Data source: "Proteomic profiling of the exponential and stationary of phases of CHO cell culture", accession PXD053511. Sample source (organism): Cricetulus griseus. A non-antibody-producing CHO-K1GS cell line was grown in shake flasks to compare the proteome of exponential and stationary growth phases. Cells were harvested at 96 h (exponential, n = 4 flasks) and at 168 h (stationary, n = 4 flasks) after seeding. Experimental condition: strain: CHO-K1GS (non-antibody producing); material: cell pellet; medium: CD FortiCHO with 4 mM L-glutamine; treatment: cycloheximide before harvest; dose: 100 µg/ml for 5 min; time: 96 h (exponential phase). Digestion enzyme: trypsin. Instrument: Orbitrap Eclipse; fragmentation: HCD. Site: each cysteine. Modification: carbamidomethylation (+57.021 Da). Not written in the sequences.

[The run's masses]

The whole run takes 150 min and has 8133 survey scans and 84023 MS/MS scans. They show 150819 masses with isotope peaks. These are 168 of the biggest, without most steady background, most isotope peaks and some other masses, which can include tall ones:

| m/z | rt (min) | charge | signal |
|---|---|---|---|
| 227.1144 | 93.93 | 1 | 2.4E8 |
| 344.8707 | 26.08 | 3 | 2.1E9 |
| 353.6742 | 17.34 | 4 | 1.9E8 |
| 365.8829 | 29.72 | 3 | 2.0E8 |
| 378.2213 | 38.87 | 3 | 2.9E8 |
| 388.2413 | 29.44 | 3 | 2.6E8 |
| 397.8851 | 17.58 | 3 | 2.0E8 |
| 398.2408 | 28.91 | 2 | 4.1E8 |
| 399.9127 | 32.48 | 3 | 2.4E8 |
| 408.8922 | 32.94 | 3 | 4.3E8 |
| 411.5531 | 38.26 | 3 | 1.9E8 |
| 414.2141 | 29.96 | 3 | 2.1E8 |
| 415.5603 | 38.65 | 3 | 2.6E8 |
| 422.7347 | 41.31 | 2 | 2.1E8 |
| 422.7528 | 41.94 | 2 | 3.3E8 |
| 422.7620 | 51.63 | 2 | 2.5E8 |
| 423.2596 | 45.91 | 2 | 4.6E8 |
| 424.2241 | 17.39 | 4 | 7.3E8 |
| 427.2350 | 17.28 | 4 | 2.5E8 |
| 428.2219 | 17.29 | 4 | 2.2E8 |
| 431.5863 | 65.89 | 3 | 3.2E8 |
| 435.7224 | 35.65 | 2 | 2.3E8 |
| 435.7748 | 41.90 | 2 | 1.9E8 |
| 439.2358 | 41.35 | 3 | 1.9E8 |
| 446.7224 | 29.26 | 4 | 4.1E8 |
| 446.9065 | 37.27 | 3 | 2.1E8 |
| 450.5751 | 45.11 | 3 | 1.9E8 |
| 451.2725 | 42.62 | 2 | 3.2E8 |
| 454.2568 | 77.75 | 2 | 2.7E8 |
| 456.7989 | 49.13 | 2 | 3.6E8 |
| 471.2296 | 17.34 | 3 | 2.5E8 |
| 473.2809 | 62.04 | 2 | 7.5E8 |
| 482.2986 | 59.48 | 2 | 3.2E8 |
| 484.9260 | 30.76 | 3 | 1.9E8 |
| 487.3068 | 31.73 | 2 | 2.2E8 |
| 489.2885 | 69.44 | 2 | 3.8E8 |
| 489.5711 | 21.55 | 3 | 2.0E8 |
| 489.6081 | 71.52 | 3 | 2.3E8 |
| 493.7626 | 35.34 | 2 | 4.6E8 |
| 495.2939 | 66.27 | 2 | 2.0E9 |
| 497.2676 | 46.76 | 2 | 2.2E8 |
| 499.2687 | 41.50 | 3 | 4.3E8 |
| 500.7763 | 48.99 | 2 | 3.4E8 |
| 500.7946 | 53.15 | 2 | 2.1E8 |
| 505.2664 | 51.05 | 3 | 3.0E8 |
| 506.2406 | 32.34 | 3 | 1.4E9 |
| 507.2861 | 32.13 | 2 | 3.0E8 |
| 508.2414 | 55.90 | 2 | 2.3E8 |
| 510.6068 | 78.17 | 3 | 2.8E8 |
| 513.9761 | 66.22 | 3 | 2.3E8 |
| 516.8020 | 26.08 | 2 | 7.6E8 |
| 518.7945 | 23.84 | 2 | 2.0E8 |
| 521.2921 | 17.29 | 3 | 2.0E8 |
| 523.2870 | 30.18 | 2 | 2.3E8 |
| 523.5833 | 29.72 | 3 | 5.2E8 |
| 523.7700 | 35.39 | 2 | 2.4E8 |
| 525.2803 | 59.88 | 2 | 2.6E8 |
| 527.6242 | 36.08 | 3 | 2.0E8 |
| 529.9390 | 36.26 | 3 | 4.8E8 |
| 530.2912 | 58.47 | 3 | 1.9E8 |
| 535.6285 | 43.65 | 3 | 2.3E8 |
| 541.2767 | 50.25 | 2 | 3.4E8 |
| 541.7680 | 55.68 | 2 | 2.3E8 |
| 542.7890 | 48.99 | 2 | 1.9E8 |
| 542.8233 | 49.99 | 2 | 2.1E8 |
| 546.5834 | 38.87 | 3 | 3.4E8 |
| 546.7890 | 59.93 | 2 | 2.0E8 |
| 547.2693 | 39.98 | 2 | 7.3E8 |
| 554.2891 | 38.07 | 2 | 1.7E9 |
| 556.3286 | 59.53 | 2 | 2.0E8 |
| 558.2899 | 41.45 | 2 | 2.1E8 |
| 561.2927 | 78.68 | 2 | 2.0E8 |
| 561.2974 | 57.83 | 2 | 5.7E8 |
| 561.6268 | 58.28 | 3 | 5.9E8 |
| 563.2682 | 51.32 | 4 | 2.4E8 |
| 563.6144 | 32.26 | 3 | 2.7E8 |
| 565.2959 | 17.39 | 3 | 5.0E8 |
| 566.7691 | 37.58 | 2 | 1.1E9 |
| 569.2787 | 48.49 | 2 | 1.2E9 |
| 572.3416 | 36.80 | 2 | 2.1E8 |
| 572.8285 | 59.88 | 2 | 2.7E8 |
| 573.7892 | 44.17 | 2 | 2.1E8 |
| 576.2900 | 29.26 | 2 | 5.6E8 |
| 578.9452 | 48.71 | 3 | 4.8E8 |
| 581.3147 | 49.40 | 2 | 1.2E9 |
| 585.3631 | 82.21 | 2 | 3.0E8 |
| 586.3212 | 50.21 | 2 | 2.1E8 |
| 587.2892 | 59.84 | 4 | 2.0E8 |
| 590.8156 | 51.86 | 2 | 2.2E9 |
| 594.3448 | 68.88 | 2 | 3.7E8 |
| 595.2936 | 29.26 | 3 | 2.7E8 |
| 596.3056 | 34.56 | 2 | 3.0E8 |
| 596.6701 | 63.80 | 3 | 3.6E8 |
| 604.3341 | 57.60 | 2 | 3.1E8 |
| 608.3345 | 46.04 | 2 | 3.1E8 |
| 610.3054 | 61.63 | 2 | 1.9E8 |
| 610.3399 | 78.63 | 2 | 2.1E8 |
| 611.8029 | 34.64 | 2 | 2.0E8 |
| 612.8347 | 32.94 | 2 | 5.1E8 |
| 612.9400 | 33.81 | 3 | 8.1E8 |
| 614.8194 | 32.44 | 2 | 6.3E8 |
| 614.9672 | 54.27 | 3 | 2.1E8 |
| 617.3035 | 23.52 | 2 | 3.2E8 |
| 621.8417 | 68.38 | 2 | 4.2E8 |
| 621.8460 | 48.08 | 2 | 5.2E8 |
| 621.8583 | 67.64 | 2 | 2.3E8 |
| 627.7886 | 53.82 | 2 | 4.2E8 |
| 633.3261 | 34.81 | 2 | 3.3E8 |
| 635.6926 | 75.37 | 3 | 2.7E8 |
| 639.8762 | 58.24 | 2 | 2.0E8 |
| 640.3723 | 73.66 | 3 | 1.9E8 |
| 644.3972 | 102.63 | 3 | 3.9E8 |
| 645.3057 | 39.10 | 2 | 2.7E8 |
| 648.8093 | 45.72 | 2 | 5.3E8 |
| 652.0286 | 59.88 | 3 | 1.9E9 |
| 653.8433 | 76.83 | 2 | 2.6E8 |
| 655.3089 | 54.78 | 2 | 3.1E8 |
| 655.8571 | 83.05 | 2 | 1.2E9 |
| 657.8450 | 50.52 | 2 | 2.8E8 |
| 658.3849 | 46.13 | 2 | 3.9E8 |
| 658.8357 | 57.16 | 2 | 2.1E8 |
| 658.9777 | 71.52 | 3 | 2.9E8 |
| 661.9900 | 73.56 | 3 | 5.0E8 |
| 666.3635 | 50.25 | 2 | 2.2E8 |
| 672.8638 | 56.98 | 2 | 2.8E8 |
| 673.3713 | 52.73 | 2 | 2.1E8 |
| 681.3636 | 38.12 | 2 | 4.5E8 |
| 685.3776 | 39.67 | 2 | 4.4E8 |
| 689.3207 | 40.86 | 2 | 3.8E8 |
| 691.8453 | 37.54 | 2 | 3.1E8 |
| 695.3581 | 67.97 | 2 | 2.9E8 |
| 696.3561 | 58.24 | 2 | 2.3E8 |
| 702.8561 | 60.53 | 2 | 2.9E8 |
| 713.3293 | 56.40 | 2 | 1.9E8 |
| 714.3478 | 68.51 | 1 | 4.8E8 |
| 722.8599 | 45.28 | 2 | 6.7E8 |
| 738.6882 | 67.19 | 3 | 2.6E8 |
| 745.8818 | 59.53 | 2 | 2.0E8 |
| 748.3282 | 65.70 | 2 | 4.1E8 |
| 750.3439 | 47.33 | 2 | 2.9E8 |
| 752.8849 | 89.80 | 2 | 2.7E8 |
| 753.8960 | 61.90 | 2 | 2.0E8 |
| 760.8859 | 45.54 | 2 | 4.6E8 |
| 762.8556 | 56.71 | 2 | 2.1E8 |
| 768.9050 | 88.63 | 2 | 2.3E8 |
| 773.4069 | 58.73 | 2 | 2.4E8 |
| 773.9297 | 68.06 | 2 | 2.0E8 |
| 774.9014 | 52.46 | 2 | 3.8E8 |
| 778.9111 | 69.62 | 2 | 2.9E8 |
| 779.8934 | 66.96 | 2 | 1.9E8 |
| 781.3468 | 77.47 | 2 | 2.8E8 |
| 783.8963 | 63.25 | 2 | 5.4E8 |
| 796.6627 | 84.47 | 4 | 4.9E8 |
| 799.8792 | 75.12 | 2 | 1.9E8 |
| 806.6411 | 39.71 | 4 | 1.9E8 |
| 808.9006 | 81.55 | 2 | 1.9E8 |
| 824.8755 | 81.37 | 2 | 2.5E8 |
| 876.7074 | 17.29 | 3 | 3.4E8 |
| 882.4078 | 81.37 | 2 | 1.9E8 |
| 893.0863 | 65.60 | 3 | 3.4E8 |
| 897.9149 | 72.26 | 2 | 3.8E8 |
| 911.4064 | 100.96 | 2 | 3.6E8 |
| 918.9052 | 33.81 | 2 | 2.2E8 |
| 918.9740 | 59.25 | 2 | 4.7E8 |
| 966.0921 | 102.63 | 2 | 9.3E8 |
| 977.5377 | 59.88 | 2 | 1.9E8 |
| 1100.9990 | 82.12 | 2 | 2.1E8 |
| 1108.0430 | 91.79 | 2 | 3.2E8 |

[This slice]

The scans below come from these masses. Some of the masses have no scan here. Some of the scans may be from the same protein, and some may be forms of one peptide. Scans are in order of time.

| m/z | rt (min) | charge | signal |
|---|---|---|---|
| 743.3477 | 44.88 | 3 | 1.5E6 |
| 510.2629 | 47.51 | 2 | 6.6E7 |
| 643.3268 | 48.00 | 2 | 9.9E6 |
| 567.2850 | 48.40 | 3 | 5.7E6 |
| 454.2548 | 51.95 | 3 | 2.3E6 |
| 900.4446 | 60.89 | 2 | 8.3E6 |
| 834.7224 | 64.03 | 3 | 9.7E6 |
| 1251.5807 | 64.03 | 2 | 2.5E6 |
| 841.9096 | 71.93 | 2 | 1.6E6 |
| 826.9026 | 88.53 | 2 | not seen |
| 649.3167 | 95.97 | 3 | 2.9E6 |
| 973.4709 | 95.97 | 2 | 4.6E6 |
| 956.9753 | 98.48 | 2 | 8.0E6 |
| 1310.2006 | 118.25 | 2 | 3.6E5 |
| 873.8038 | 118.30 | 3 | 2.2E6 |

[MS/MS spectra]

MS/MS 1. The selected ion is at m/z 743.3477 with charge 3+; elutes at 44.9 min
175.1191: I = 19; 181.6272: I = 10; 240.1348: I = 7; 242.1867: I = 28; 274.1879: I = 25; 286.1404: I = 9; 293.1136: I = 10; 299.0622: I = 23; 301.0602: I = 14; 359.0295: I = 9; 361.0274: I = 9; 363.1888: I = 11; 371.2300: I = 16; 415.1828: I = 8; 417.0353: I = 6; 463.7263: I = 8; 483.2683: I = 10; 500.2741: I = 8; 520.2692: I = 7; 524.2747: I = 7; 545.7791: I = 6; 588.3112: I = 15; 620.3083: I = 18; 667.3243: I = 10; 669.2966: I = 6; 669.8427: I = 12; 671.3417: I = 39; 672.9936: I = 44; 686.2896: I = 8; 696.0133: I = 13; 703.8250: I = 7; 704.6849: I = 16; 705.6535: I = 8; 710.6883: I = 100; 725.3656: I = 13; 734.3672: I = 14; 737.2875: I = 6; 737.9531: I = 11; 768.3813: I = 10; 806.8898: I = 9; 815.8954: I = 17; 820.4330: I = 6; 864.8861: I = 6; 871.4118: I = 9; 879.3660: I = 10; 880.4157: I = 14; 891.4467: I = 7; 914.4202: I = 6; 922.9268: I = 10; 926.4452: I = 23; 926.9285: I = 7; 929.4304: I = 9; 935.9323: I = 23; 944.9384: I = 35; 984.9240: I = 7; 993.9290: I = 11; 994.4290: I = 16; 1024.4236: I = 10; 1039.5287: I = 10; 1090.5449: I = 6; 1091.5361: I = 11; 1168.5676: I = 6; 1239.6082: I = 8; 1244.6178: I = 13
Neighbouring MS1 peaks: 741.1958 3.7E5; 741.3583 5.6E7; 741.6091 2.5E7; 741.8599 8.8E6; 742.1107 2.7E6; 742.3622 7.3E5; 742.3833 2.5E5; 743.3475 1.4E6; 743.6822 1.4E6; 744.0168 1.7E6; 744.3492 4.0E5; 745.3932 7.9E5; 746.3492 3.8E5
Explained peaks:
| m/z | ion |
|---|---|
| 175.1191 | y1 +R |
| 274.1879 | y2 +V |
| 686.2896 | y6 |
| 1024.4236 | y10 |
| 669.2966 | y13^2+ +AEL |
| 864.8861 | y16^2+ +YEV |
| 993.9290 | y18^2+ +EE |
| 705.6535 | y19^3+ +K |
| 242.1867 | b2 +IK |
| 371.2300 | b3 +E |
| 500.2741 | b4 +E |
| 891.4467 | b7 +YEV |
| 1091.5361 | b9 +AE |
| 588.3112 | y6-H3PO4 |
| 725.3656 | y7-H3PO4 |
| 363.1888 | y7-H3PO4^2+ |
| 926.4452 | y10-H3PO4 |
| 463.7263 | y10-H3PO4^2+ |
| 1039.5287 | y11-H3PO4 |
| 520.2692 | y11-H3PO4^2+ |
| 1168.5676 | y12-H3PO4 |
| 1239.6082 | y13-H3PO4 |
| 620.3083 | y13-H3PO4^2+ |
| 669.8427 | y14-H3PO4^2+ |
| 734.3672 | y15-H3PO4^2+ |
| 815.8954 | y16-H3PO4^2+ |
| 880.4157 | y17-H3PO4^2+ |
| 944.9384 | y18-H3PO4^2+ |
| 984.9240 | y18-H2O^2+ |
| 1244.6178 | b11-NH3 |
| 710.6883 | p-H3PO4^3+ |
| 293.1136 | int EY |
| 994.4290 | y18^2+ 13C |
Call: IKEEYEVAELGGSHGSTS(ph)VR
Confidence: 55%
Could also be: IKEEYEVAELGGSHGS(ph)TSVR [30%]; IKEEYEVAELGGSHGST(ph)SVR [10%]
Same sequence; the site is what is uncertain.
From: Interferon induced transmembrane protein 3 (LOC100757825, A0A8C2MTS6)

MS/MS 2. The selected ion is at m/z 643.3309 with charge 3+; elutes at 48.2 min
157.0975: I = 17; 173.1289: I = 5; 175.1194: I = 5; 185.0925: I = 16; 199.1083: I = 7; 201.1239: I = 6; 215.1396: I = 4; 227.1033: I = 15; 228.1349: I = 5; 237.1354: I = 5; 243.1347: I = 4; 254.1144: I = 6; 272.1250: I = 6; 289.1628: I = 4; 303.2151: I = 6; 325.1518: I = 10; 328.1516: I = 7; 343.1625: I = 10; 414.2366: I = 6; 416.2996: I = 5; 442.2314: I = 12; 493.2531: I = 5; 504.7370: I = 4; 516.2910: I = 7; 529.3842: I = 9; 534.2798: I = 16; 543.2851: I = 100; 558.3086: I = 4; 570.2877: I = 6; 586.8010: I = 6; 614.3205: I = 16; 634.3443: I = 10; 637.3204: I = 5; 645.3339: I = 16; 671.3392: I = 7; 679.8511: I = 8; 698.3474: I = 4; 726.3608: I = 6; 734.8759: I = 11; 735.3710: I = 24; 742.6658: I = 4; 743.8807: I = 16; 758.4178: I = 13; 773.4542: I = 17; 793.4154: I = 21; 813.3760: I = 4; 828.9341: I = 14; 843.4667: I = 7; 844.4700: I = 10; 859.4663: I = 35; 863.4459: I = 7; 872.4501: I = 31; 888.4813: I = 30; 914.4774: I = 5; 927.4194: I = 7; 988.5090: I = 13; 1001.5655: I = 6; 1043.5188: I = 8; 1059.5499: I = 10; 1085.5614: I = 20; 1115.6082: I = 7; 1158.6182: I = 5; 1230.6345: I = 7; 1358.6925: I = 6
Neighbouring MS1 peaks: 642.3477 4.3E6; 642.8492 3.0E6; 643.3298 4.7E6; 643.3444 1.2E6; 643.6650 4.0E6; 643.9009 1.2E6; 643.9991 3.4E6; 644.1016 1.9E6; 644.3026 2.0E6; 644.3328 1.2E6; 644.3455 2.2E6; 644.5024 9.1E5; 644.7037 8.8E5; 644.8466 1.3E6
Explained peaks:
| m/z | ion |
|---|---|
| 303.2151 | y2 +RK |
| 416.2996 | y3 +I |
| 529.3842 | y4 +L |
| 773.4542 | y6 +ED |
| 888.4813 | y7 +D |
| 1001.5655 | y8 +L |
| 1115.6082 | y9 +N |
| 558.3086 | y9^2+ |
| 1230.6345 | y10 +D |
| 1358.6925 | y11 +Q |
| 679.8511 | y11^2+ |
| 743.8807 | y12^2+ +Q |
| 793.4154 | y13^2+ +V |
| 828.9341 | y14^2+ +A |
| 872.4501 | y15^2+ +S |
| 614.3205 | y16^3+ +P |
| 185.0925 | b2 +SP |
| 272.1250 | b3 +S |
| 343.1625 | b4 +A |
| 442.2314 | b5 +V |
| 570.2877 | b6 +Q |
| 698.3474 | b7 +Q |
| 813.3760 | b8 +D |
| 927.4194 | b9 +N |
| 671.3392 | y11-NH3^2+ |
| 734.8759 | y12-H2O^2+ |
| 735.3710 | y12-NH3^2+ |
| 863.4459 | y15-H2O^2+ |
| 254.1144 | b3-H2O |
| 325.1518 | b4-H2O |
| 157.0975 | a2 |
| 414.2366 | a5 |
| 228.1349 | int VQ |
Call: SPSAVQQDNLDEDLIRK
Confidence: 99%
From: Ubiquitin-like modifier-activating enzyme 1 (Uba1, G3IBG3)
Apparently also in the isolation window: LSPETLEQVNR (2+), giving y1 175.1194, b2 201.1239, y2 289.1628, y4 516.2910, y5 645.3339, y6 758.4178, y7 859.4663, y8 988.5090, y9 1085.5614

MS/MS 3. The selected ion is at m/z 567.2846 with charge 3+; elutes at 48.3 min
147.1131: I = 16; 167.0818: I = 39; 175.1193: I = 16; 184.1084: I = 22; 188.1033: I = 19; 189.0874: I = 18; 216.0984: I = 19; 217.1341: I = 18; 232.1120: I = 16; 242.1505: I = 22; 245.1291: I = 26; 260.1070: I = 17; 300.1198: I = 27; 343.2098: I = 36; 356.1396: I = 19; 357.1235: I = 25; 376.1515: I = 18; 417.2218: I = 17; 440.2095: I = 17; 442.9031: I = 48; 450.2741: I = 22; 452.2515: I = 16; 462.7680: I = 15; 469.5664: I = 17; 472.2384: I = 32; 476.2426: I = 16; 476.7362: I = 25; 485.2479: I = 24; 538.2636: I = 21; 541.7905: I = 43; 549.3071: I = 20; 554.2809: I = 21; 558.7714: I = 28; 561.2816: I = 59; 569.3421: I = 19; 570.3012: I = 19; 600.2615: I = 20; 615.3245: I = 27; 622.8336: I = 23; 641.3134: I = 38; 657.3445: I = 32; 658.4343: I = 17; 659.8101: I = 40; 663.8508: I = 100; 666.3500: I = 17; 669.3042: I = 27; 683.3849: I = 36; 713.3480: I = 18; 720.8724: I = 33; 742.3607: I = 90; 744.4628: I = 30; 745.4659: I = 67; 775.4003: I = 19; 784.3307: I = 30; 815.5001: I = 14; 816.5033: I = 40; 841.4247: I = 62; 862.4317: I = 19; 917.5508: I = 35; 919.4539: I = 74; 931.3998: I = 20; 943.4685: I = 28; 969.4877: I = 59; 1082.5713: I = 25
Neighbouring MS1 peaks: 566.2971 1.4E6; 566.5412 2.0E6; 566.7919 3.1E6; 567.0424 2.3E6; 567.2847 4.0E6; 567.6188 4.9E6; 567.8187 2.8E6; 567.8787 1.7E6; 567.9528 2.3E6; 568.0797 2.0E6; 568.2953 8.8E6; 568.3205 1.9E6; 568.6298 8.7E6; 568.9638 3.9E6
Explained peaks:
| m/z | ion |
|---|---|
| 175.1193 | y1 +R |
| 417.2218 | y3 +QN |
| 554.2809 | y4 +H |
| 641.3134 | y5 +S |
| 742.3607 | y6 +T |
| 841.4247 | y7 +V |
| 969.4877 | y8 +Q |
| 485.2479 | y8^2+ |
| 1082.5713 | y9 +I |
| 541.7905 | y9^2+ |
| 615.3245 | y10^2+ +F |
| 663.8508 | y11^2+ +P |
| 442.9031 | y11^3+ |
| 720.8724 | y12^2+ +N |
| 260.1070 | b2 +QM |
| 476.2426 | y8-H2O^2+ |
| 476.7362 | y8-NH3^2+ |
| 356.1396 | b3-H2O |
| 357.1235 | b3-NH3 |
| 600.2615 | b5-H2O |
| 713.3480 | b6-H2O |
| 232.1120 | a2 |
| 561.2816 | p-H2O^3+ |
| 189.0874 | int TS |
| 217.1341 | int PF-CO |
| 242.1505 | int IQ |
| 245.1291 | int PF |
Call: QMNPFIQVTSHQNR
Confidence: 99%
From: Ubiquitin-like modifier-activating enzyme 1 (Uba1, G3IBG3)

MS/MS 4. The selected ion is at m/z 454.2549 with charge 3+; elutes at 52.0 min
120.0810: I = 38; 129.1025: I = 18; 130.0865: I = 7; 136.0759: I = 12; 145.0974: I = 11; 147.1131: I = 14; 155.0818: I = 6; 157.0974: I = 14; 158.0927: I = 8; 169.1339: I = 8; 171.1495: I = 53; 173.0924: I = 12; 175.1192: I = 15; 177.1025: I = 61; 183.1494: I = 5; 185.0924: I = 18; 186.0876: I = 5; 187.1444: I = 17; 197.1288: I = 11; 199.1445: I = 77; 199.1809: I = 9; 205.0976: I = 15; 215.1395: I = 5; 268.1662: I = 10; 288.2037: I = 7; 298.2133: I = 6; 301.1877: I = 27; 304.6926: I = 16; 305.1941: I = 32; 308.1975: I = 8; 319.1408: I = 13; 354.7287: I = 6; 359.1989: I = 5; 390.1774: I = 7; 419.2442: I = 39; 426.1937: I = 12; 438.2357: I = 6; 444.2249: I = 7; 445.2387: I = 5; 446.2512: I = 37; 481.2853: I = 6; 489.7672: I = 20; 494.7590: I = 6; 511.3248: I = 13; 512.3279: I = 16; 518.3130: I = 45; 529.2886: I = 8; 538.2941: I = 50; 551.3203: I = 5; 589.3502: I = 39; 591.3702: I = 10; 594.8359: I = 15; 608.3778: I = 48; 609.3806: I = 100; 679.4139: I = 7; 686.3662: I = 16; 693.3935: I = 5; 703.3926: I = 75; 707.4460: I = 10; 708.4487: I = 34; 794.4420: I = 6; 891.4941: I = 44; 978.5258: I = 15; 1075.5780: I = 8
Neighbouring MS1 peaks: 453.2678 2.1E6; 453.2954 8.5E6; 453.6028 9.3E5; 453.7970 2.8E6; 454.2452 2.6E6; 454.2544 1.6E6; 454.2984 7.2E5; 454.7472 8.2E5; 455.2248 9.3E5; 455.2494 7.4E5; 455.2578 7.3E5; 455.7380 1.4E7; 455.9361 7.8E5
Explained peaks:
| m/z | ion |
|---|---|
| 147.1131 | y1 +K |
| 438.2357 | y4 +SGF |
| 551.3203 | y5 +L |
| 679.4139 | y6 +K |
| 794.4420 | y7 +D |
| 891.4941 | y8 +P |
| 446.2512 | y8^2+ |
| 978.5258 | y9 +S |
| 489.7672 | y9^2+ |
| 1075.5780 | y10 +P |
| 538.2941 | y10^2+ |
| 359.1989 | y10^3+ |
| 594.8359 | y11^2+ +L |
| 173.0924 | b2 +AT |
| 129.1025 | y1-H2O |
| 130.0865 | y1-NH3 |
| 529.2886 | y10-H2O^2+ |
| 155.0818 | b2-H2O |
| 268.1662 | b3-H2O |
| 145.0974 | a2 |
| 120.0810 | immonium F |
Call: ATLPSPDKLSGFK
Confidence: 99%
From: Ubiquitin-like modifier-activating enzyme 1 (Uba1, G3IBG3)
Apparently also in the isolation window: GFNAVMIR (2+), giving y1 175.1192, b2 205.0976, y2 288.2037, b3 319.1408, b4 390.1774, y3 419.2442, y4 518.3130, y5 589.3502, y6 703.3926

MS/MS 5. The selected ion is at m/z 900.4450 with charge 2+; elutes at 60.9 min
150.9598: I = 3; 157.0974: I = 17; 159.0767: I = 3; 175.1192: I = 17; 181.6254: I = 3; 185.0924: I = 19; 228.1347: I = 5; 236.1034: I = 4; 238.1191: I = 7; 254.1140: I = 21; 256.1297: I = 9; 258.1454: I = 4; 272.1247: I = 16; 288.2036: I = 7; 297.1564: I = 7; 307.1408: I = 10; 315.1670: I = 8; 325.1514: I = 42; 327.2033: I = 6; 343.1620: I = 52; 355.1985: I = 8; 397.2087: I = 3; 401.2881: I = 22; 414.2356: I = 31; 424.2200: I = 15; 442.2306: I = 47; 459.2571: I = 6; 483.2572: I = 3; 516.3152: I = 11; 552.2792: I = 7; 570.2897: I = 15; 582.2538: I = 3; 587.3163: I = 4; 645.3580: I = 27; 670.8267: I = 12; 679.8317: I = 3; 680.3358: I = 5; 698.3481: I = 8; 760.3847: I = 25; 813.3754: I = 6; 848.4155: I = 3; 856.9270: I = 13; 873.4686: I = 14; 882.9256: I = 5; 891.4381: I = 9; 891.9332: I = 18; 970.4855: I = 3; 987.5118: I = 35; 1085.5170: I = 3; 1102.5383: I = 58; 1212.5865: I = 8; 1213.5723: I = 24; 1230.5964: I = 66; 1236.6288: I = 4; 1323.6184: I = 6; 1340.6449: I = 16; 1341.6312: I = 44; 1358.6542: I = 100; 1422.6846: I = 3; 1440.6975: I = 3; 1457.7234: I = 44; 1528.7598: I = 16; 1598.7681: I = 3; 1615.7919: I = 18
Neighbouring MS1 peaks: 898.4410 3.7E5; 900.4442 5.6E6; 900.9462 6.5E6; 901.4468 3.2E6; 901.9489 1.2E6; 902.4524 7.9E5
Against scan 2, the neutral mass is about 128.10 Da lighter. Shared peaks include scan 2's b2, b3, b4, b5, b6, b7 and b8. Moved by the same mass: that scan's y2 to 175.1192 (y1 here), y3 to 288.2036 (y2 here), y4 to 401.2881 (y3 here), y6 to 645.3580 (y5 here), y7 to 760.3847 (y6 here).
Explained peaks:
| m/z | ion |
|---|---|
| 175.1192 | y1 +R |
| 288.2036 | y2 +I |
| 401.2881 | y3 +L |
| 516.3152 | y4 +D |
| 645.3580 | y5 +E |
| 760.3847 | y6 +D |
| 873.4686 | y7 +L |
| 987.5118 | y8 +N |
| 1102.5383 | y9 +D |
| 1230.5964 | y10 +Q |
| 1358.6542 | y11 +Q |
| 679.8317 | y11^2+ |
| 1457.7234 | y12 +V |
| 1528.7598 | y13 +A |
| 1615.7919 | y14 +S |
| 856.9270 | y15^2+ +P |
| 185.0924 | b2 +SP |
| 272.1247 | b3 +S |
| 343.1620 | b4 +A |
| 442.2306 | b5 +V |
| 570.2897 | b6 +Q |
| 698.3481 | b7 +Q |
| 813.3754 | b8 +D |
| 970.4855 | y8-NH3 |
| 1085.5170 | y9-NH3 |
| 1212.5865 | y10-H2O |
| 1213.5723 | y10-NH3 |
| 1340.6449 | y11-H2O |
| 1341.6312 | y11-NH3 |
| 670.8267 | y11-H2O^2+ |
| 1440.6975 | y12-NH3 |
| 1598.7681 | y14-NH3 |
| 848.4155 | y15-NH3^2+ |
| 254.1140 | b3-H2O |
| 325.1514 | b4-H2O |
| 424.2200 | b5-H2O |
| 552.2792 | b6-H2O |
| 680.3358 | b7-H2O |
| 157.0974 | a2 |
| 315.1670 | a4 |
| 414.2356 | a5 |
| 891.4381 | p-H2O^2+ |
| 891.9332 | p-NH3^2+ |
| 159.0767 | int SA |
| 228.1347 | int VQ |
| 238.1191 | int PSA-H2O |
| 256.1297 | int PSA |
| 258.1454 | int SAV |
| 355.1985 | int PSAV |
| 483.2572 | int PSAVQ |
Call: SPSAVQQDNLDEDLIR
Confidence: 99%
From: Ubiquitin-like modifier-activating enzyme 1 (Uba1, G3IBG3)

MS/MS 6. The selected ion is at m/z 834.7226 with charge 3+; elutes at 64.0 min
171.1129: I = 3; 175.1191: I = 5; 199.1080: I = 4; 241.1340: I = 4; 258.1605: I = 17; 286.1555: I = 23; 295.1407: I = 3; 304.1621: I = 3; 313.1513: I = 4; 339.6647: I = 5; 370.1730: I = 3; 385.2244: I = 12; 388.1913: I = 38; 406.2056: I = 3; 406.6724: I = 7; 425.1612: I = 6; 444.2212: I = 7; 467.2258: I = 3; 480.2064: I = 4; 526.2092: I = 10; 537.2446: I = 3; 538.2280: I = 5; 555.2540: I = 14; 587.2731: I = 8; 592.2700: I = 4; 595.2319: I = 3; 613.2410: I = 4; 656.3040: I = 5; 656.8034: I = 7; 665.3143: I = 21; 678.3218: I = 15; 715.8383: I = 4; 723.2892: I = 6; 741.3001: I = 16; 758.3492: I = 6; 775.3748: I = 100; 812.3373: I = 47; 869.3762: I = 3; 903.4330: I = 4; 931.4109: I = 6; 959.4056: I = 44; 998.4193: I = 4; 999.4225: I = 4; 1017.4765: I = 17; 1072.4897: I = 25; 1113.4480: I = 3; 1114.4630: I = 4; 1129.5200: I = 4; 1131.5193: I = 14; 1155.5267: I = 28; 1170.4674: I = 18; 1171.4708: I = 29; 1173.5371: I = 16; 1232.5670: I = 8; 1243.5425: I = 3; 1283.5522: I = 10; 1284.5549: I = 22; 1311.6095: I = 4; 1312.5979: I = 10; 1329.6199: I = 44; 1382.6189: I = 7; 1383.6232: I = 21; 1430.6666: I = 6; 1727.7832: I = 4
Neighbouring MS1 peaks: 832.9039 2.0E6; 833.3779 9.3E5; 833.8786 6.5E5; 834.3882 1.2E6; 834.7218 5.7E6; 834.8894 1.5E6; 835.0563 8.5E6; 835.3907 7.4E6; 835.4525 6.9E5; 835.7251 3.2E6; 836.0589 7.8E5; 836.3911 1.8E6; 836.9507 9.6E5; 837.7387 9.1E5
Explained peaks:
| m/z | ion |
|---|---|
| 175.1191 | y1 +R |
| 304.1621 | y2 +E |
| 467.2258 | y3 +Y |
| 678.3218 | y5 +PN |
| 339.6647 | y5^2+ |
| 775.3748 | y6 +P |
| 388.1913 | y6^2+ |
| 903.4330 | y7 +Q |
| 1017.4765 | y9 +GG |
| 1131.5193 | y10 +N |
| 1232.5670 | y11 +T |
| 1329.6199 | y12 +P |
| 665.3143 | y12^2+ |
| 1430.6666 | y13 +T |
| 715.8383 | y13^2+ |
| 425.1612 | b3 +(ac)-MNH |
| 526.2092 | b4 +T |
| 613.2410 | b5 +S |
| 741.3001 | b6 +Q |
| 812.3373 | b7 +A |
| 406.6724 | b7^2+ |
| 959.4056 | b8 +F |
| 480.2064 | b8^2+ |
| 1072.4897 | b9 +L |
| 1173.5371 | b10 +T |
| 587.2731 | b10^2+ |
| 1727.7832 | b16 |
| 758.3492 | y6-NH3 |
| 1311.6095 | y12-H2O |
| 1312.5979 | y12-NH3 |
| 656.3040 | y12-H2O^2+ |
| 656.8034 | y12-NH3^2+ |
| 595.2319 | b5-H2O |
| 723.2892 | b6-H2O |
| 1155.5267 | b10-H2O |
| 931.4109 | a8 |
| 171.1129 | int TP-CO |
| 199.1080 | int TP |
| 295.1407 | int PTN-H2O |
| 313.1513 | int PTN |
| 370.1730 | int PTNG |
| 555.2540 | int PTNGGQ |
Call: (ac)-MNHTSQAFLTPTNGGQPPNYER
Confidence: 99%
From: Interferon induced transmembrane protein 3 (LOC100757825, A0A8C2MTS6)

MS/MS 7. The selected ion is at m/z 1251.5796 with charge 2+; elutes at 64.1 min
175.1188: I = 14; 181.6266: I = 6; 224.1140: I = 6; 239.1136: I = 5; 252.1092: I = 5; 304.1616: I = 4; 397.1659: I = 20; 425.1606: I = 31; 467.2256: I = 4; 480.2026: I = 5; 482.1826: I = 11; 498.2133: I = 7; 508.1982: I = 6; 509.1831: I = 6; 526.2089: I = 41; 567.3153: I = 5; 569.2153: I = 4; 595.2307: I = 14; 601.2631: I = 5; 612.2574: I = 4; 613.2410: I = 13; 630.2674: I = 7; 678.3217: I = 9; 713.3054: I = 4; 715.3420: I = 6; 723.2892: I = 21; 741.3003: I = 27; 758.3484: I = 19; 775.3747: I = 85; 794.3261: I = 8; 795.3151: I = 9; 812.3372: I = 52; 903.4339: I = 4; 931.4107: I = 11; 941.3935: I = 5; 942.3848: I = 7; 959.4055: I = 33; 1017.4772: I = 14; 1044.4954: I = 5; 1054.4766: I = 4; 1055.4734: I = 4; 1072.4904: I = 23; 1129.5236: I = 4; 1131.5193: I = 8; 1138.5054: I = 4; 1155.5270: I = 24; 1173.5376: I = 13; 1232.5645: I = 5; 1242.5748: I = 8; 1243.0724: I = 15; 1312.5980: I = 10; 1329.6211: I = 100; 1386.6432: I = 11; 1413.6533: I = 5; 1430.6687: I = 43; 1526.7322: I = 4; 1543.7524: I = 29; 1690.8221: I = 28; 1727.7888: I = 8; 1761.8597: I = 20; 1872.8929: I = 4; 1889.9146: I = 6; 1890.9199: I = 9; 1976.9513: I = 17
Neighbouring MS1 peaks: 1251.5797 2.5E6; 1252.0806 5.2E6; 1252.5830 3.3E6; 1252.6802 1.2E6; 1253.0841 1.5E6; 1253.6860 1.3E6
The same neutral mass as scan 6, in a different charge state and at about the same time. Shared peaks include scan 6's y5, y6, y7, y9, y10, y11, y12 and y13.
Explained peaks:
| m/z | ion |
|---|---|
| 175.1188 | y1 +R |
| 304.1616 | y2 +E |
| 467.2256 | y3 +Y |
| 678.3217 | y5 +PN |
| 775.3747 | y6 +P |
| 903.4339 | y7 +Q |
| 1017.4772 | y9 +GG |
| 1131.5193 | y10 +N |
| 1232.5645 | y11 +T |
| 1329.6211 | y12 +P |
| 1430.6687 | y13 +T |
| 1543.7524 | y14 +L |
| 1690.8221 | y15 +F |
| 1761.8597 | y16 +A |
| 1889.9146 | y17 +Q |
| 1976.9513 | y18 +S |
| 425.1606 | b3 +(ac)-MNH |
| 526.2089 | b4 +T |
| 613.2410 | b5 +S |
| 741.3003 | b6 +Q |
| 812.3372 | b7 +A |
| 959.4055 | b8 +F |
| 1072.4904 | b9 +L |
| 1173.5376 | b10 +T |
| 1727.7888 | b16 |
| 758.3484 | y6-NH3 |
| 1312.5980 | y12-NH3 |
| 1413.6533 | y13-NH3 |
| 1526.7322 | y14-NH3 |
| 1872.8929 | y17-NH3 |
| 508.1982 | b4-H2O |
| 509.1831 | b4-NH3 |
| 595.2307 | b5-H2O |
| 723.2892 | b6-H2O |
| 794.3261 | b7-H2O |
| 795.3151 | b7-NH3 |
| 941.3935 | b8-H2O |
| 942.3848 | b8-NH3 |
| 1054.4766 | b9-H2O |
| 1055.4734 | b9-NH3 |
| 1155.5270 | b10-H2O |
| 397.1659 | a3 |
| 498.2133 | a4 |
| 713.3054 | a6 |
| 931.4107 | a8 |
| 1044.4954 | a9 |
| 1242.5748 | p-H2O^2+ |
| 1243.0724 | p-NH3^2+ |
| 224.1140 | int NH-CO |
| 239.1136 | int HT |
| 252.1092 | int NH |
| 601.2631 | int PPNYE |
| 1890.9199 | y17 13C |
Call: (ac)-MNHTSQAFLTPTNGGQPPNYER
Confidence: 99%
From: Interferon induced transmembrane protein 3 (LOC100757825, A0A8C2MTS6)

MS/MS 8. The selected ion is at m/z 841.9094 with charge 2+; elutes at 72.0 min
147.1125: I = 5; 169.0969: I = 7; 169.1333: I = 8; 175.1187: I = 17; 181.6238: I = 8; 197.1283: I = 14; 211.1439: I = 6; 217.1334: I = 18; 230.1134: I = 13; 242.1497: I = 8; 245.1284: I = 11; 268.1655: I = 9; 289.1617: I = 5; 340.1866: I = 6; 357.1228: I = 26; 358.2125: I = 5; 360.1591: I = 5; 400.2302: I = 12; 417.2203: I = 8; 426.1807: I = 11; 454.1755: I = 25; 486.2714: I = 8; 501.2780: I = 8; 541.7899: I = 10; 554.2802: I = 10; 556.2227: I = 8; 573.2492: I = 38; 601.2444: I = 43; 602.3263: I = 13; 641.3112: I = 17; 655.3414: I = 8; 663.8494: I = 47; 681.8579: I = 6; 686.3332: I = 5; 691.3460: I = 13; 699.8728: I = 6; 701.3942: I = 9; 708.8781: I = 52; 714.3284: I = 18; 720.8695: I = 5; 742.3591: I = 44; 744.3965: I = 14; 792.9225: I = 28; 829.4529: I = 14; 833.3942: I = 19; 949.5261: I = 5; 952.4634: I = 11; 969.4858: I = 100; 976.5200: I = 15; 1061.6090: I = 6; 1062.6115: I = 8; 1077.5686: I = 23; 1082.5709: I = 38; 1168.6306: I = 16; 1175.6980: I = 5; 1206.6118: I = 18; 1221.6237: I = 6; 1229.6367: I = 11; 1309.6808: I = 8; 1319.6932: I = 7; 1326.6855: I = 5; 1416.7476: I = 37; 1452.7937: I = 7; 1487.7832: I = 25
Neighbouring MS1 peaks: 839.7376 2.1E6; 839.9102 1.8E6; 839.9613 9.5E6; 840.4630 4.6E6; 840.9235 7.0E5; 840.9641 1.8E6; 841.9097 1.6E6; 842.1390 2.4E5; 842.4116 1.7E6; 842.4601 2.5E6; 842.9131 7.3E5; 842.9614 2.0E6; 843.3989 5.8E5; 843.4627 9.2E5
Against scan 3, the neutral mass is about 17.03 Da lighter. Shared peaks include that scan's y4, y5, y6, y8, y9, y9^2+, y11^2+ and y12^2+.
Explained peaks:
| m/z | ion |
|---|---|
| 175.1187 | y1 +R |
| 289.1617 | y2 +N |
| 417.2203 | y3 +Q |
| 554.2802 | y4 +H |
| 641.3112 | y5 +S |
| 742.3591 | y6 +T |
| 969.4858 | y8 +QV |
| 1082.5709 | y9 +I |
| 541.7899 | y9^2+ |
| 1229.6367 | y10 +F |
| 1326.6855 | y11 +P |
| 663.8494 | y11^2+ |
| 720.8695 | y12^2+ +N |
| 357.1228 | b3 +(pyro)-QMN |
| 454.1755 | b4 +P |
| 601.2444 | b5 +F |
| 714.3284 | b6 +I |
| 952.4634 | y8-NH3 |
| 655.3414 | y11-NH3^2+ |
| 426.1807 | a4 |
| 573.2492 | a5 |
| 686.3332 | a6 |
| 833.3942 | p-NH3^2+ |
| 217.1334 | int PF-CO |
| 242.1497 | int IQ |
| 245.1284 | int PF |
| 358.2125 | int PFI |
| 486.2714 | int PFIQ |
Call: (pyro)-QMNPFIQVTSHQNR
Confidence: 99%
From: Ubiquitin-like modifier-activating enzyme 1 (Uba1, G3IBG3)
Apparently also in the isolation window: VPAPLETFQVTTPQR (2+), giving b2 197.1283, b3 268.1655, y3 400.2302, y4 501.2780, y5 602.3263, y6 701.3942, y7 829.4529, y8 976.5200, y9 1077.5686, y10 1206.6118, y11 1319.6932, y12 1416.7476, y13 1487.7832

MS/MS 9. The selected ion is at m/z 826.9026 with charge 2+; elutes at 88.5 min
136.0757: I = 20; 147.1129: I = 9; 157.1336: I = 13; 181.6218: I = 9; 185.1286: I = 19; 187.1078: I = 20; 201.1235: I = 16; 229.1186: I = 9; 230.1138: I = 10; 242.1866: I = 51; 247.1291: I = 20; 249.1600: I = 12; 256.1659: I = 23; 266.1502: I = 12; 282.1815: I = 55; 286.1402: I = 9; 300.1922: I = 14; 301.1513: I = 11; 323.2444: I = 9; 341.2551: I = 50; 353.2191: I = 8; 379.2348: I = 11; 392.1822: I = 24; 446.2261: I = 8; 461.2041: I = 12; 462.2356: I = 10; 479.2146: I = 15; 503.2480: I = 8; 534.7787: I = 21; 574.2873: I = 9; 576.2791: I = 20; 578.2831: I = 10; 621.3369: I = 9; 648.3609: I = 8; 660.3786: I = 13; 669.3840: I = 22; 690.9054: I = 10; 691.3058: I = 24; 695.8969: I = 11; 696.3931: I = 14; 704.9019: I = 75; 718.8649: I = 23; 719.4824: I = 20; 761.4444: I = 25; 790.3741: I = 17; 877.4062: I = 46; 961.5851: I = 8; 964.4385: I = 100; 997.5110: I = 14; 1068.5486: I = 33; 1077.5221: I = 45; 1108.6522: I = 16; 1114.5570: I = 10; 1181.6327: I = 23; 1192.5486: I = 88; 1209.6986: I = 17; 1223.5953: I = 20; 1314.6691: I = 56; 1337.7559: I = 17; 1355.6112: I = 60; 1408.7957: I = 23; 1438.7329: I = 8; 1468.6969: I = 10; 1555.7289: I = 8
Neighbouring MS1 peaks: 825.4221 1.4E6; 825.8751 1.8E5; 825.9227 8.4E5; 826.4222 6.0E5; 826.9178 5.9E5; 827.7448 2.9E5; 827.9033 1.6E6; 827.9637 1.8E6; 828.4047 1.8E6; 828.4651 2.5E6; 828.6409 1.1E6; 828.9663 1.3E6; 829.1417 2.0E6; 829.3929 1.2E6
Explained peaks: -
Call: no confident match

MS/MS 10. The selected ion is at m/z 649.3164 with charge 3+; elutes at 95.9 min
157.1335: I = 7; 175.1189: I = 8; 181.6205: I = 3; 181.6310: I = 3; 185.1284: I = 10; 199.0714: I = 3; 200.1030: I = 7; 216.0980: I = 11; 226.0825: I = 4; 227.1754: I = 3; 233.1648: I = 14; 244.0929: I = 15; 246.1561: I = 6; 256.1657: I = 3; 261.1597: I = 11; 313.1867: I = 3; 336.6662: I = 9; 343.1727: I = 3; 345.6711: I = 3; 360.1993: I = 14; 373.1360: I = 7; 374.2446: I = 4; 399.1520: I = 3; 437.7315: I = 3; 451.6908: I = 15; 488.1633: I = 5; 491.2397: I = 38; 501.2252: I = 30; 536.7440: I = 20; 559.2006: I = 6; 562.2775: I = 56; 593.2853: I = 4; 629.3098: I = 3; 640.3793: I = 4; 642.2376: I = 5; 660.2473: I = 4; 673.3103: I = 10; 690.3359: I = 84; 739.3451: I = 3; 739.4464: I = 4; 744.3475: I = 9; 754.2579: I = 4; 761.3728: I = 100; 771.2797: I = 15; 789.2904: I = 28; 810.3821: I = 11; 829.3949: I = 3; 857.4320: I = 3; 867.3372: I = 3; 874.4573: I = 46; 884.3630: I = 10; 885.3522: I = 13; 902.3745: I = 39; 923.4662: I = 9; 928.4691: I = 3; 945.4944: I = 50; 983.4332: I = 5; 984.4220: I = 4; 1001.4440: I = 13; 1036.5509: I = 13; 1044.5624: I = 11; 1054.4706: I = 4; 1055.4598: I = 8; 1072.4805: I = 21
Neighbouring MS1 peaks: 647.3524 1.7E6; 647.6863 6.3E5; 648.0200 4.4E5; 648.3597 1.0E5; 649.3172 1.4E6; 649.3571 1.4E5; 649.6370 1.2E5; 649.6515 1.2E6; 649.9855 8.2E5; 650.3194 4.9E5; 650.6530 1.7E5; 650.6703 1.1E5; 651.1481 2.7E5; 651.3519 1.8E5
Explained peaks:
| m/z | ion |
|---|---|
| 175.1189 | y1 +R |
| 246.1561 | y2 +A |
| 360.1993 | y3 +N |
| 491.2397 | y4 +M |
| 562.2775 | y5 +A |
| 690.3359 | y6 +Q |
| 345.6711 | y6^2+ |
| 761.3728 | y7 +A |
| 874.4573 | y8 +L |
| 437.7315 | y8^2+ |
| 945.4944 | y9 +A |
| 1044.5624 | y10 +V |
| 244.0929 | b2 +NE |
| 373.1360 | b3 +E |
| 488.1633 | b4 +D |
| 559.2006 | b5 +A |
| 660.2473 | b6 +T |
| 789.2904 | b7 +E |
| 902.3745 | b8 +L |
| 1001.4440 | b9 +V |
| 1072.4805 | b10 +A |
| 343.1727 | y3-NH3 |
| 673.3103 | y6-NH3 |
| 744.3475 | y7-NH3 |
| 857.4320 | y8-NH3 |
| 928.4691 | y9-NH3 |
| 226.0825 | b2-H2O |
| 642.2376 | b6-H2O |
| 771.2797 | b7-H2O |
| 884.3630 | b8-H2O |
| 885.3522 | b8-NH3 |
| 983.4332 | b9-H2O |
| 984.4220 | b9-NH3 |
| 1054.4706 | b10-H2O |
| 1055.4598 | b10-NH3 |
| 216.0980 | a2 |
| 157.1335 | int AL-CO |
| 185.1284 | int AL |
| 200.1030 | int AQ |
| 256.1657 | int ALA |
| 313.1867 | int LAQ |
Call: NEEDATELVALAQAMNAR
Confidence: 99%
From: Ubiquitin-like modifier-activating enzyme 1 (Uba1, G3IBG3)

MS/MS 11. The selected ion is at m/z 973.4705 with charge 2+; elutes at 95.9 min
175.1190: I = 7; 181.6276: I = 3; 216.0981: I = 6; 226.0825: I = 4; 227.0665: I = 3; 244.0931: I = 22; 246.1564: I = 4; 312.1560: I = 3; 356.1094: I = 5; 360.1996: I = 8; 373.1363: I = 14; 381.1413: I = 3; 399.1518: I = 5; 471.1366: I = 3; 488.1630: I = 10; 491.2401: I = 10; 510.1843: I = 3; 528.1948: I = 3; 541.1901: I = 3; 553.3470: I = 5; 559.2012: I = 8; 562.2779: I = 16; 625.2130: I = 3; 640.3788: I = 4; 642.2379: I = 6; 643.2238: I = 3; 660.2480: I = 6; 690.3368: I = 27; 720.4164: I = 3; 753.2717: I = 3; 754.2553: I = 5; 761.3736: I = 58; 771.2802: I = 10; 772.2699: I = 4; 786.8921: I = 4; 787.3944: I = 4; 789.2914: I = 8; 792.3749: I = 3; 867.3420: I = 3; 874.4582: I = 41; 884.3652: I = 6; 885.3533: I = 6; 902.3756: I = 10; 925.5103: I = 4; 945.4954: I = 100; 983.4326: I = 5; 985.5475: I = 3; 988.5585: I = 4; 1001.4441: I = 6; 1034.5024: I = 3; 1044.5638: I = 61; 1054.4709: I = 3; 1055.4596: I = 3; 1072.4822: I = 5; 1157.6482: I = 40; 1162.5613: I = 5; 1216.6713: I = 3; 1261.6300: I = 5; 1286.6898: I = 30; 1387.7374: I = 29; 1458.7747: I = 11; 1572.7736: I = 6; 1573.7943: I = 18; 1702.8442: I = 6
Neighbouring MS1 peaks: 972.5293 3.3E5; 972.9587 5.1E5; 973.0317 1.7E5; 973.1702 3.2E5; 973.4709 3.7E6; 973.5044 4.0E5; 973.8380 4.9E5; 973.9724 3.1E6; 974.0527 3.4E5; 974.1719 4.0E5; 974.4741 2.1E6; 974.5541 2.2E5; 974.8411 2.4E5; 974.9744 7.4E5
Same neutral mass as scan 10, in a different charge state and at about the same time. Recurring here: scan 10's y3, y4, y5, y6, y7, y8, y9 and y10.
Explained peaks:
| m/z | ion |
|---|---|
| 175.1190 | y1 +R |
| 246.1564 | y2 +A |
| 360.1996 | y3 +N |
| 491.2401 | y4 +M |
| 562.2779 | y5 +A |
| 690.3368 | y6 +Q |
| 761.3736 | y7 +A |
| 874.4582 | y8 +L |
| 945.4954 | y9 +A |
| 1044.5638 | y10 +V |
| 1157.6482 | y11 +L |
| 1286.6898 | y12 +E |
| 1387.7374 | y13 +T |
| 1458.7747 | y14 +A |
| 1573.7943 | y15 +D |
| 1702.8442 | y16 +E |
| 244.0931 | b2 +NE |
| 373.1363 | b3 +E |
| 488.1630 | b4 +D |
| 559.2012 | b5 +A |
| 660.2480 | b6 +T |
| 789.2914 | b7 +E |
| 902.3756 | b8 +L |
| 1001.4441 | b9 +V |
| 1072.4822 | b10 +A |
| 226.0825 | b2-H2O |
| 227.0665 | b2-NH3 |
| 356.1094 | b3-NH3 |
| 471.1366 | b4-NH3 |
| 541.1901 | b5-H2O |
| 642.2379 | b6-H2O |
| 643.2238 | b6-NH3 |
| 771.2802 | b7-H2O |
| 772.2699 | b7-NH3 |
| 884.3652 | b8-H2O |
| 885.3533 | b8-NH3 |
| 983.4326 | b9-H2O |
| 1054.4709 | b10-H2O |
| 1055.4596 | b10-NH3 |
| 216.0981 | a2 |
Call: NEEDATELVALAQAMNAR
Confidence: 99%
From: Ubiquitin-like modifier-activating enzyme 1 (Uba1, G3IBG3)
Apparently also in the isolation window: DQEPDVVQELLQDSSDK (2+), giving y7 792.3749, y9 1034.5024, y10 1162.5613, y11 1261.6300, y14 1572.7736

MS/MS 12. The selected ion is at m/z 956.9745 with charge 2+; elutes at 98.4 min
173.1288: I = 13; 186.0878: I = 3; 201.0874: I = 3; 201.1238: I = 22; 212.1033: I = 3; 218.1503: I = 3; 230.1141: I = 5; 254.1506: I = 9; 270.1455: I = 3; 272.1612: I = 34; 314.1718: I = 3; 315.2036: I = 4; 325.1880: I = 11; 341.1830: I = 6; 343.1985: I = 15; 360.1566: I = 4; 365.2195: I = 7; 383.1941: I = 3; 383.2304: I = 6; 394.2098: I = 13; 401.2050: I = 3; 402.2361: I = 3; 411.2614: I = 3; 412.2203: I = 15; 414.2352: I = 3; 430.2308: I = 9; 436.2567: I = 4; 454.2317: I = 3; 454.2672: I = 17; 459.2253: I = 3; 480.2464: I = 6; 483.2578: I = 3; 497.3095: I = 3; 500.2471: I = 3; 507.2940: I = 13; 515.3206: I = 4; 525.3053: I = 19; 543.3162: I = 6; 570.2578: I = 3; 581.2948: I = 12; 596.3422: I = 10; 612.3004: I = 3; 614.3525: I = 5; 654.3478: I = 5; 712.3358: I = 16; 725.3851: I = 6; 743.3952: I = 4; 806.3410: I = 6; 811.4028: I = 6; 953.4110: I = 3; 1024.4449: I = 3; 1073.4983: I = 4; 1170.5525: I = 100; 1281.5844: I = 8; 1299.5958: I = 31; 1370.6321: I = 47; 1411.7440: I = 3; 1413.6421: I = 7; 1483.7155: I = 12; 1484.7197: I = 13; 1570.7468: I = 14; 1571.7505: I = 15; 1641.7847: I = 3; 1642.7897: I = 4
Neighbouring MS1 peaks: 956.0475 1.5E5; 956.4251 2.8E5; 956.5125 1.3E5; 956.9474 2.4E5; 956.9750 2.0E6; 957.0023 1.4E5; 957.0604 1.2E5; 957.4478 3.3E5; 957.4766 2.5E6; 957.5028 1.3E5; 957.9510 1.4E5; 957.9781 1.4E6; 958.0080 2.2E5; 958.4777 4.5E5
Explained peaks:
| m/z | ion |
|---|---|
| 218.1503 | y2 +AK |
| 365.2195 | y3 +F |
| 480.2464 | y4 +D |
| 581.2948 | y5 +T |
| 712.3358 | y6 +M |
| 811.4028 | y7 +V |
| 1073.4983 | y9 +DF |
| 1170.5525 | y10 +P |
| 1299.5958 | y11 +E |
| 1370.6321 | y12 +A |
| 1483.7155 | y13 +L |
| 1570.7468 | y14 +S |
| 1641.7847 | y15 +A |
| 201.1238 | b2 +SL |
| 272.1612 | b3 +A |
| 343.1985 | b4 +A |
| 430.2308 | b5 +S |
| 543.3162 | b6 +L |
| 614.3525 | b7 +A |
| 743.3952 | b8 +E |
| 1281.5844 | y11-H2O |
| 254.1506 | b3-H2O |
| 325.1880 | b4-H2O |
| 412.2203 | b5-H2O |
| 525.3053 | b6-H2O |
| 596.3422 | b7-H2O |
| 725.3851 | b8-H2O |
| 173.1288 | a2 |
| 315.2036 | a4 |
| 402.2361 | a5 |
| 515.3206 | a6 |
| 201.0874 | int AE |
| 212.1033 | int AAS-H2O |
| 230.1141 | int AAS |
| 314.1718 | int LAE |
| 360.1566 | int PDF |
| 401.2050 | int SLAE |
| 459.2253 | int PDFV |
| 1484.7197 | y13 13C |
| 1571.7505 | y14 13C |
| 1642.7897 | y15 13C |
Call: SLAASLAEPDFVMTDFAK
Confidence: 99%
From: Ubiquitin-like modifier-activating enzyme 1 (Uba1, G3IBG3)

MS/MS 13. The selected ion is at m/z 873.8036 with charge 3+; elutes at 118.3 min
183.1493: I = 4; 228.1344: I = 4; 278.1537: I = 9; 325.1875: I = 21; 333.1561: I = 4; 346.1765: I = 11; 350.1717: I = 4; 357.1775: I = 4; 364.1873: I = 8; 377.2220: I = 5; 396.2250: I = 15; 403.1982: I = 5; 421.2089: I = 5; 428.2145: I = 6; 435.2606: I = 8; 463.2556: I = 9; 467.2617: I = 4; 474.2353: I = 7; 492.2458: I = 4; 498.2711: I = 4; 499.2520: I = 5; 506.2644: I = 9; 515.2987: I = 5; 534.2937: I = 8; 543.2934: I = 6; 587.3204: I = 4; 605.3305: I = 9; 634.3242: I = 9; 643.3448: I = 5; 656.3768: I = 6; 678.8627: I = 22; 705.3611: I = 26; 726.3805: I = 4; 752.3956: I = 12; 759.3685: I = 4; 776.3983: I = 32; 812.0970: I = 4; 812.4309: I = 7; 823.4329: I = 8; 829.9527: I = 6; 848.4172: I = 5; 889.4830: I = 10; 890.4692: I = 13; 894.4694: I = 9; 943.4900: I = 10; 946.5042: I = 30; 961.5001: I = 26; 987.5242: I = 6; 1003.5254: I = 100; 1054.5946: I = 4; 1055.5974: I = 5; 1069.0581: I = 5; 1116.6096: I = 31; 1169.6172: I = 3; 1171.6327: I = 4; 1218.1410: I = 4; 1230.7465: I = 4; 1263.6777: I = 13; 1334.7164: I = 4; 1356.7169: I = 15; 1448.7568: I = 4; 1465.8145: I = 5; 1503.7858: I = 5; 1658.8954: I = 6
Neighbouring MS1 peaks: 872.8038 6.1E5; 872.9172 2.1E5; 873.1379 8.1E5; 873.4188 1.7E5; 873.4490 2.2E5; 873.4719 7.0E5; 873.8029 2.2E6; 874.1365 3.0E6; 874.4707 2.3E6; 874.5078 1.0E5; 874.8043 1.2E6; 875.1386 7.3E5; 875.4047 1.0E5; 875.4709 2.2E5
Explained peaks:
| m/z | ion |
|---|---|
| 278.1537 | y2 +MK |
| 377.2220 | y3 +V |
| 506.2644 | y4 +E |
| 634.3242 | y5 +Q |
| 705.3611 | y6 +A |
| 776.3983 | y7 +A |
| 889.4830 | y8 +L |
| 946.5042 | y9 +G |
| 1003.5254 | y10 +G |
| 1116.6096 | y11 +I |
| 1263.6777 | y12 +F |
| 1334.7164 | y13 +A |
| 1448.7568 | y14 +N |
| 1658.8954 | y16 +PI |
| 829.9527 | y16^2+ |
| 364.1873 | b3 +LSY |
| 463.2556 | b4 +V |
| 534.2937 | b5 +A |
| 605.3305 | b6 +A |
| 890.4692 | b9 +GDL |
| 961.5001 | b10 +A |
| 1171.6327 | b12 +PI |
| 1356.7169 | b14 +NA |
| 1503.7858 | b15 +F |
| 346.1765 | b3-H2O |
| 587.3204 | b6-H2O |
| 759.3685 | b8-H2O |
| 943.4900 | b10-H2O |
| 435.2606 | a4 |
| 228.1344 | int IN |
| 325.1875 | int PIN |
| 333.1561 | int NAF |
| 350.1717 | int SYV |
| 357.1775 | int QEV |
| 396.2250 | int APIN |
| 421.2089 | int SYVA |
| 428.2145 | int AQEV |
| 543.2934 | int PINAF |
| 656.3768 | int PINAFI |
Call: LSYVAAGDLAPINAFIGGLAAQEVMK
Confidence: 99%
From: Ubiquitin-like modifier-activating enzyme 1 (Uba1, G3IBG3)

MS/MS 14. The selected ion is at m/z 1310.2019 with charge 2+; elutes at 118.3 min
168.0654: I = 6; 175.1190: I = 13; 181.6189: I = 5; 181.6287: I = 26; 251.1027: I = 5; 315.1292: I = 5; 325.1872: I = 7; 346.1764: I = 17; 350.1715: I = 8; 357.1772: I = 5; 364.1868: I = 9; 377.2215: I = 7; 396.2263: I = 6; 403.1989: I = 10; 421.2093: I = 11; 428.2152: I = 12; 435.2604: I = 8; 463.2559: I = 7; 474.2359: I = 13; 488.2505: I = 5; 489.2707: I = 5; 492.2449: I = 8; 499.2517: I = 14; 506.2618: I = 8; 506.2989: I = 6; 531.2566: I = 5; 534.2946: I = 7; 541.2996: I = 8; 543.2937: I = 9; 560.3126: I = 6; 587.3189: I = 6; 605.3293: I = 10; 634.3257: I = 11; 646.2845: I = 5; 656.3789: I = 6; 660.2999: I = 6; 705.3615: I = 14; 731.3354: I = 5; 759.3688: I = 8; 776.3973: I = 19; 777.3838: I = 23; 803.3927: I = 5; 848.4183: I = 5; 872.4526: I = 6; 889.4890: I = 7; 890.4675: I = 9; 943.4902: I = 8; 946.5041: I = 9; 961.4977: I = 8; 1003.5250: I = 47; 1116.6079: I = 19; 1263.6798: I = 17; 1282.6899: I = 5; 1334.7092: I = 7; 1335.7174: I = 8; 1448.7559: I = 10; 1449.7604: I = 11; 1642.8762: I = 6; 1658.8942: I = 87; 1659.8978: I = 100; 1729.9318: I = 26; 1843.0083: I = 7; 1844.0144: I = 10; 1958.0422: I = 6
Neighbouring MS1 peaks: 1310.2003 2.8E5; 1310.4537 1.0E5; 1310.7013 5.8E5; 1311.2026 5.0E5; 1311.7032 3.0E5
The same neutral mass as scan 13, in a different charge state and at about the same time. The peaks in common include that scan's y8, y9, y10, y11, y12, y13, y14 and y16.
Explained peaks:
| m/z | ion |
|---|---|
| 377.2215 | y3 +VMK |
| 506.2618 | y4 +E |
| 634.3257 | y5 +Q |
| 705.3615 | y6 +A |
| 776.3973 | y7 +A |
| 889.4890 | y8 +L |
| 946.5041 | y9 +G |
| 1003.5250 | y10 +G |
| 1116.6079 | y11 +I |
| 1263.6798 | y12 +F |
| 1334.7092 | y13 +A |
| 1448.7559 | y14 +N |
| 1658.8942 | y16 +PI |
| 1729.9318 | y17 +A |
| 1843.0083 | y18 +L |
| 1958.0422 | y19 +D |
| 364.1868 | b3 +LSY |
| 463.2559 | b4 +V |
| 534.2946 | b5 +A |
| 605.3293 | b6 +A |
| 777.3838 | b8 +GD |
| 890.4675 | b9 +L |
| 961.4977 | b10 +A |
| 488.2505 | y4-H2O |
| 346.1764 | b3-H2O |
| 587.3189 | b6-H2O |
| 759.3688 | b8-H2O |
| 872.4526 | b9-H2O |
| 943.4902 | b10-H2O |
| 435.2604 | a4 |
| 506.2989 | a5 |
| 251.1027 | int SY |
| 315.1292 | int AAGD |
| 325.1872 | int PIN |
| 350.1715 | int SYV |
| 357.1772 | int QEV |
| 396.2263 | int APIN |
| 421.2093 | int SYVA |
| 428.2152 | int AQEV |
| 543.2937 | int PINAF |
| 656.3789 | int PINAFI |
| 1335.7174 | y13 13C |
| 1449.7604 | y14 13C |
| 1659.8978 | y16 13C |
| 1844.0144 | y18 13C |
Call: LSYVAAGDLAPINAFIGGLAAQEVMK
Confidence: 99%
From: Ubiquitin-like modifier-activating enzyme 1 (Uba1, G3IBG3)

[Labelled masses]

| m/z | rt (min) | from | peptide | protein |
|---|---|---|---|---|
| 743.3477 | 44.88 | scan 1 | IKEEYEVAELGGSHGSTS(ph)VR (site uncertain) | Interferon induced transmembrane protein 3 (A0A8C2MTS6) |
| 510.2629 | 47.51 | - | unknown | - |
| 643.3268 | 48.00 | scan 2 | SPSAVQQDNLDEDLIRK | Uba1 |
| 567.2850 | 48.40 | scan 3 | QMNPFIQVTSHQNR | Uba1 |
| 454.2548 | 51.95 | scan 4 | ATLPSPDKLSGFK | Uba1 |
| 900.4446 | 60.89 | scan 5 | SPSAVQQDNLDEDLIR | Uba1 |
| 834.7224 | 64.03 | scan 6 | (ac)-MNHTSQAFLTPTNGGQPPNYER | Interferon induced transmembrane protein 3 (A0A8C2MTS6) |
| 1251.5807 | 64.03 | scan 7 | (ac)-MNHTSQAFLTPTNGGQPPNYER | Interferon induced transmembrane protein 3 (A0A8C2MTS6) |
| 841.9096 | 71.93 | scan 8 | (pyro)-QMNPFIQVTSHQNR | Uba1 |
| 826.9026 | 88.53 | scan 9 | unknown | - |
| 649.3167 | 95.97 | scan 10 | NEEDATELVALAQAMNAR | Uba1 |
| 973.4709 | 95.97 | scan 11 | NEEDATELVALAQAMNAR | Uba1 |
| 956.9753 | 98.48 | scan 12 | SLAASLAEPDFVMTDFAK | Uba1 |
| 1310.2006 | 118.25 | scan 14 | LSYVAAGDLAPINAFIGGLAAQEVMK | Uba1 |
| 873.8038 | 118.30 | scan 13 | LSYVAAGDLAPINAFIGGLAAQEVMK | Uba1 |

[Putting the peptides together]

- Scans 1, 6 and 7: 2 peptides of Interferon induced transmembrane protein 3 (LOC100757825, A0A8C2MTS6). These scans cover residues 1-42 of its 137 residues.
- Scans 2, 3, 4, 5, 8, 10, 11, 12, 13 and 14: 7 peptides of Ubiquitin-like modifier-activating enzyme 1 (Uba1, G3IBG3). These scans cover residues 305-322, 351-411, 538-551 and 831-843 of its 1058 residues.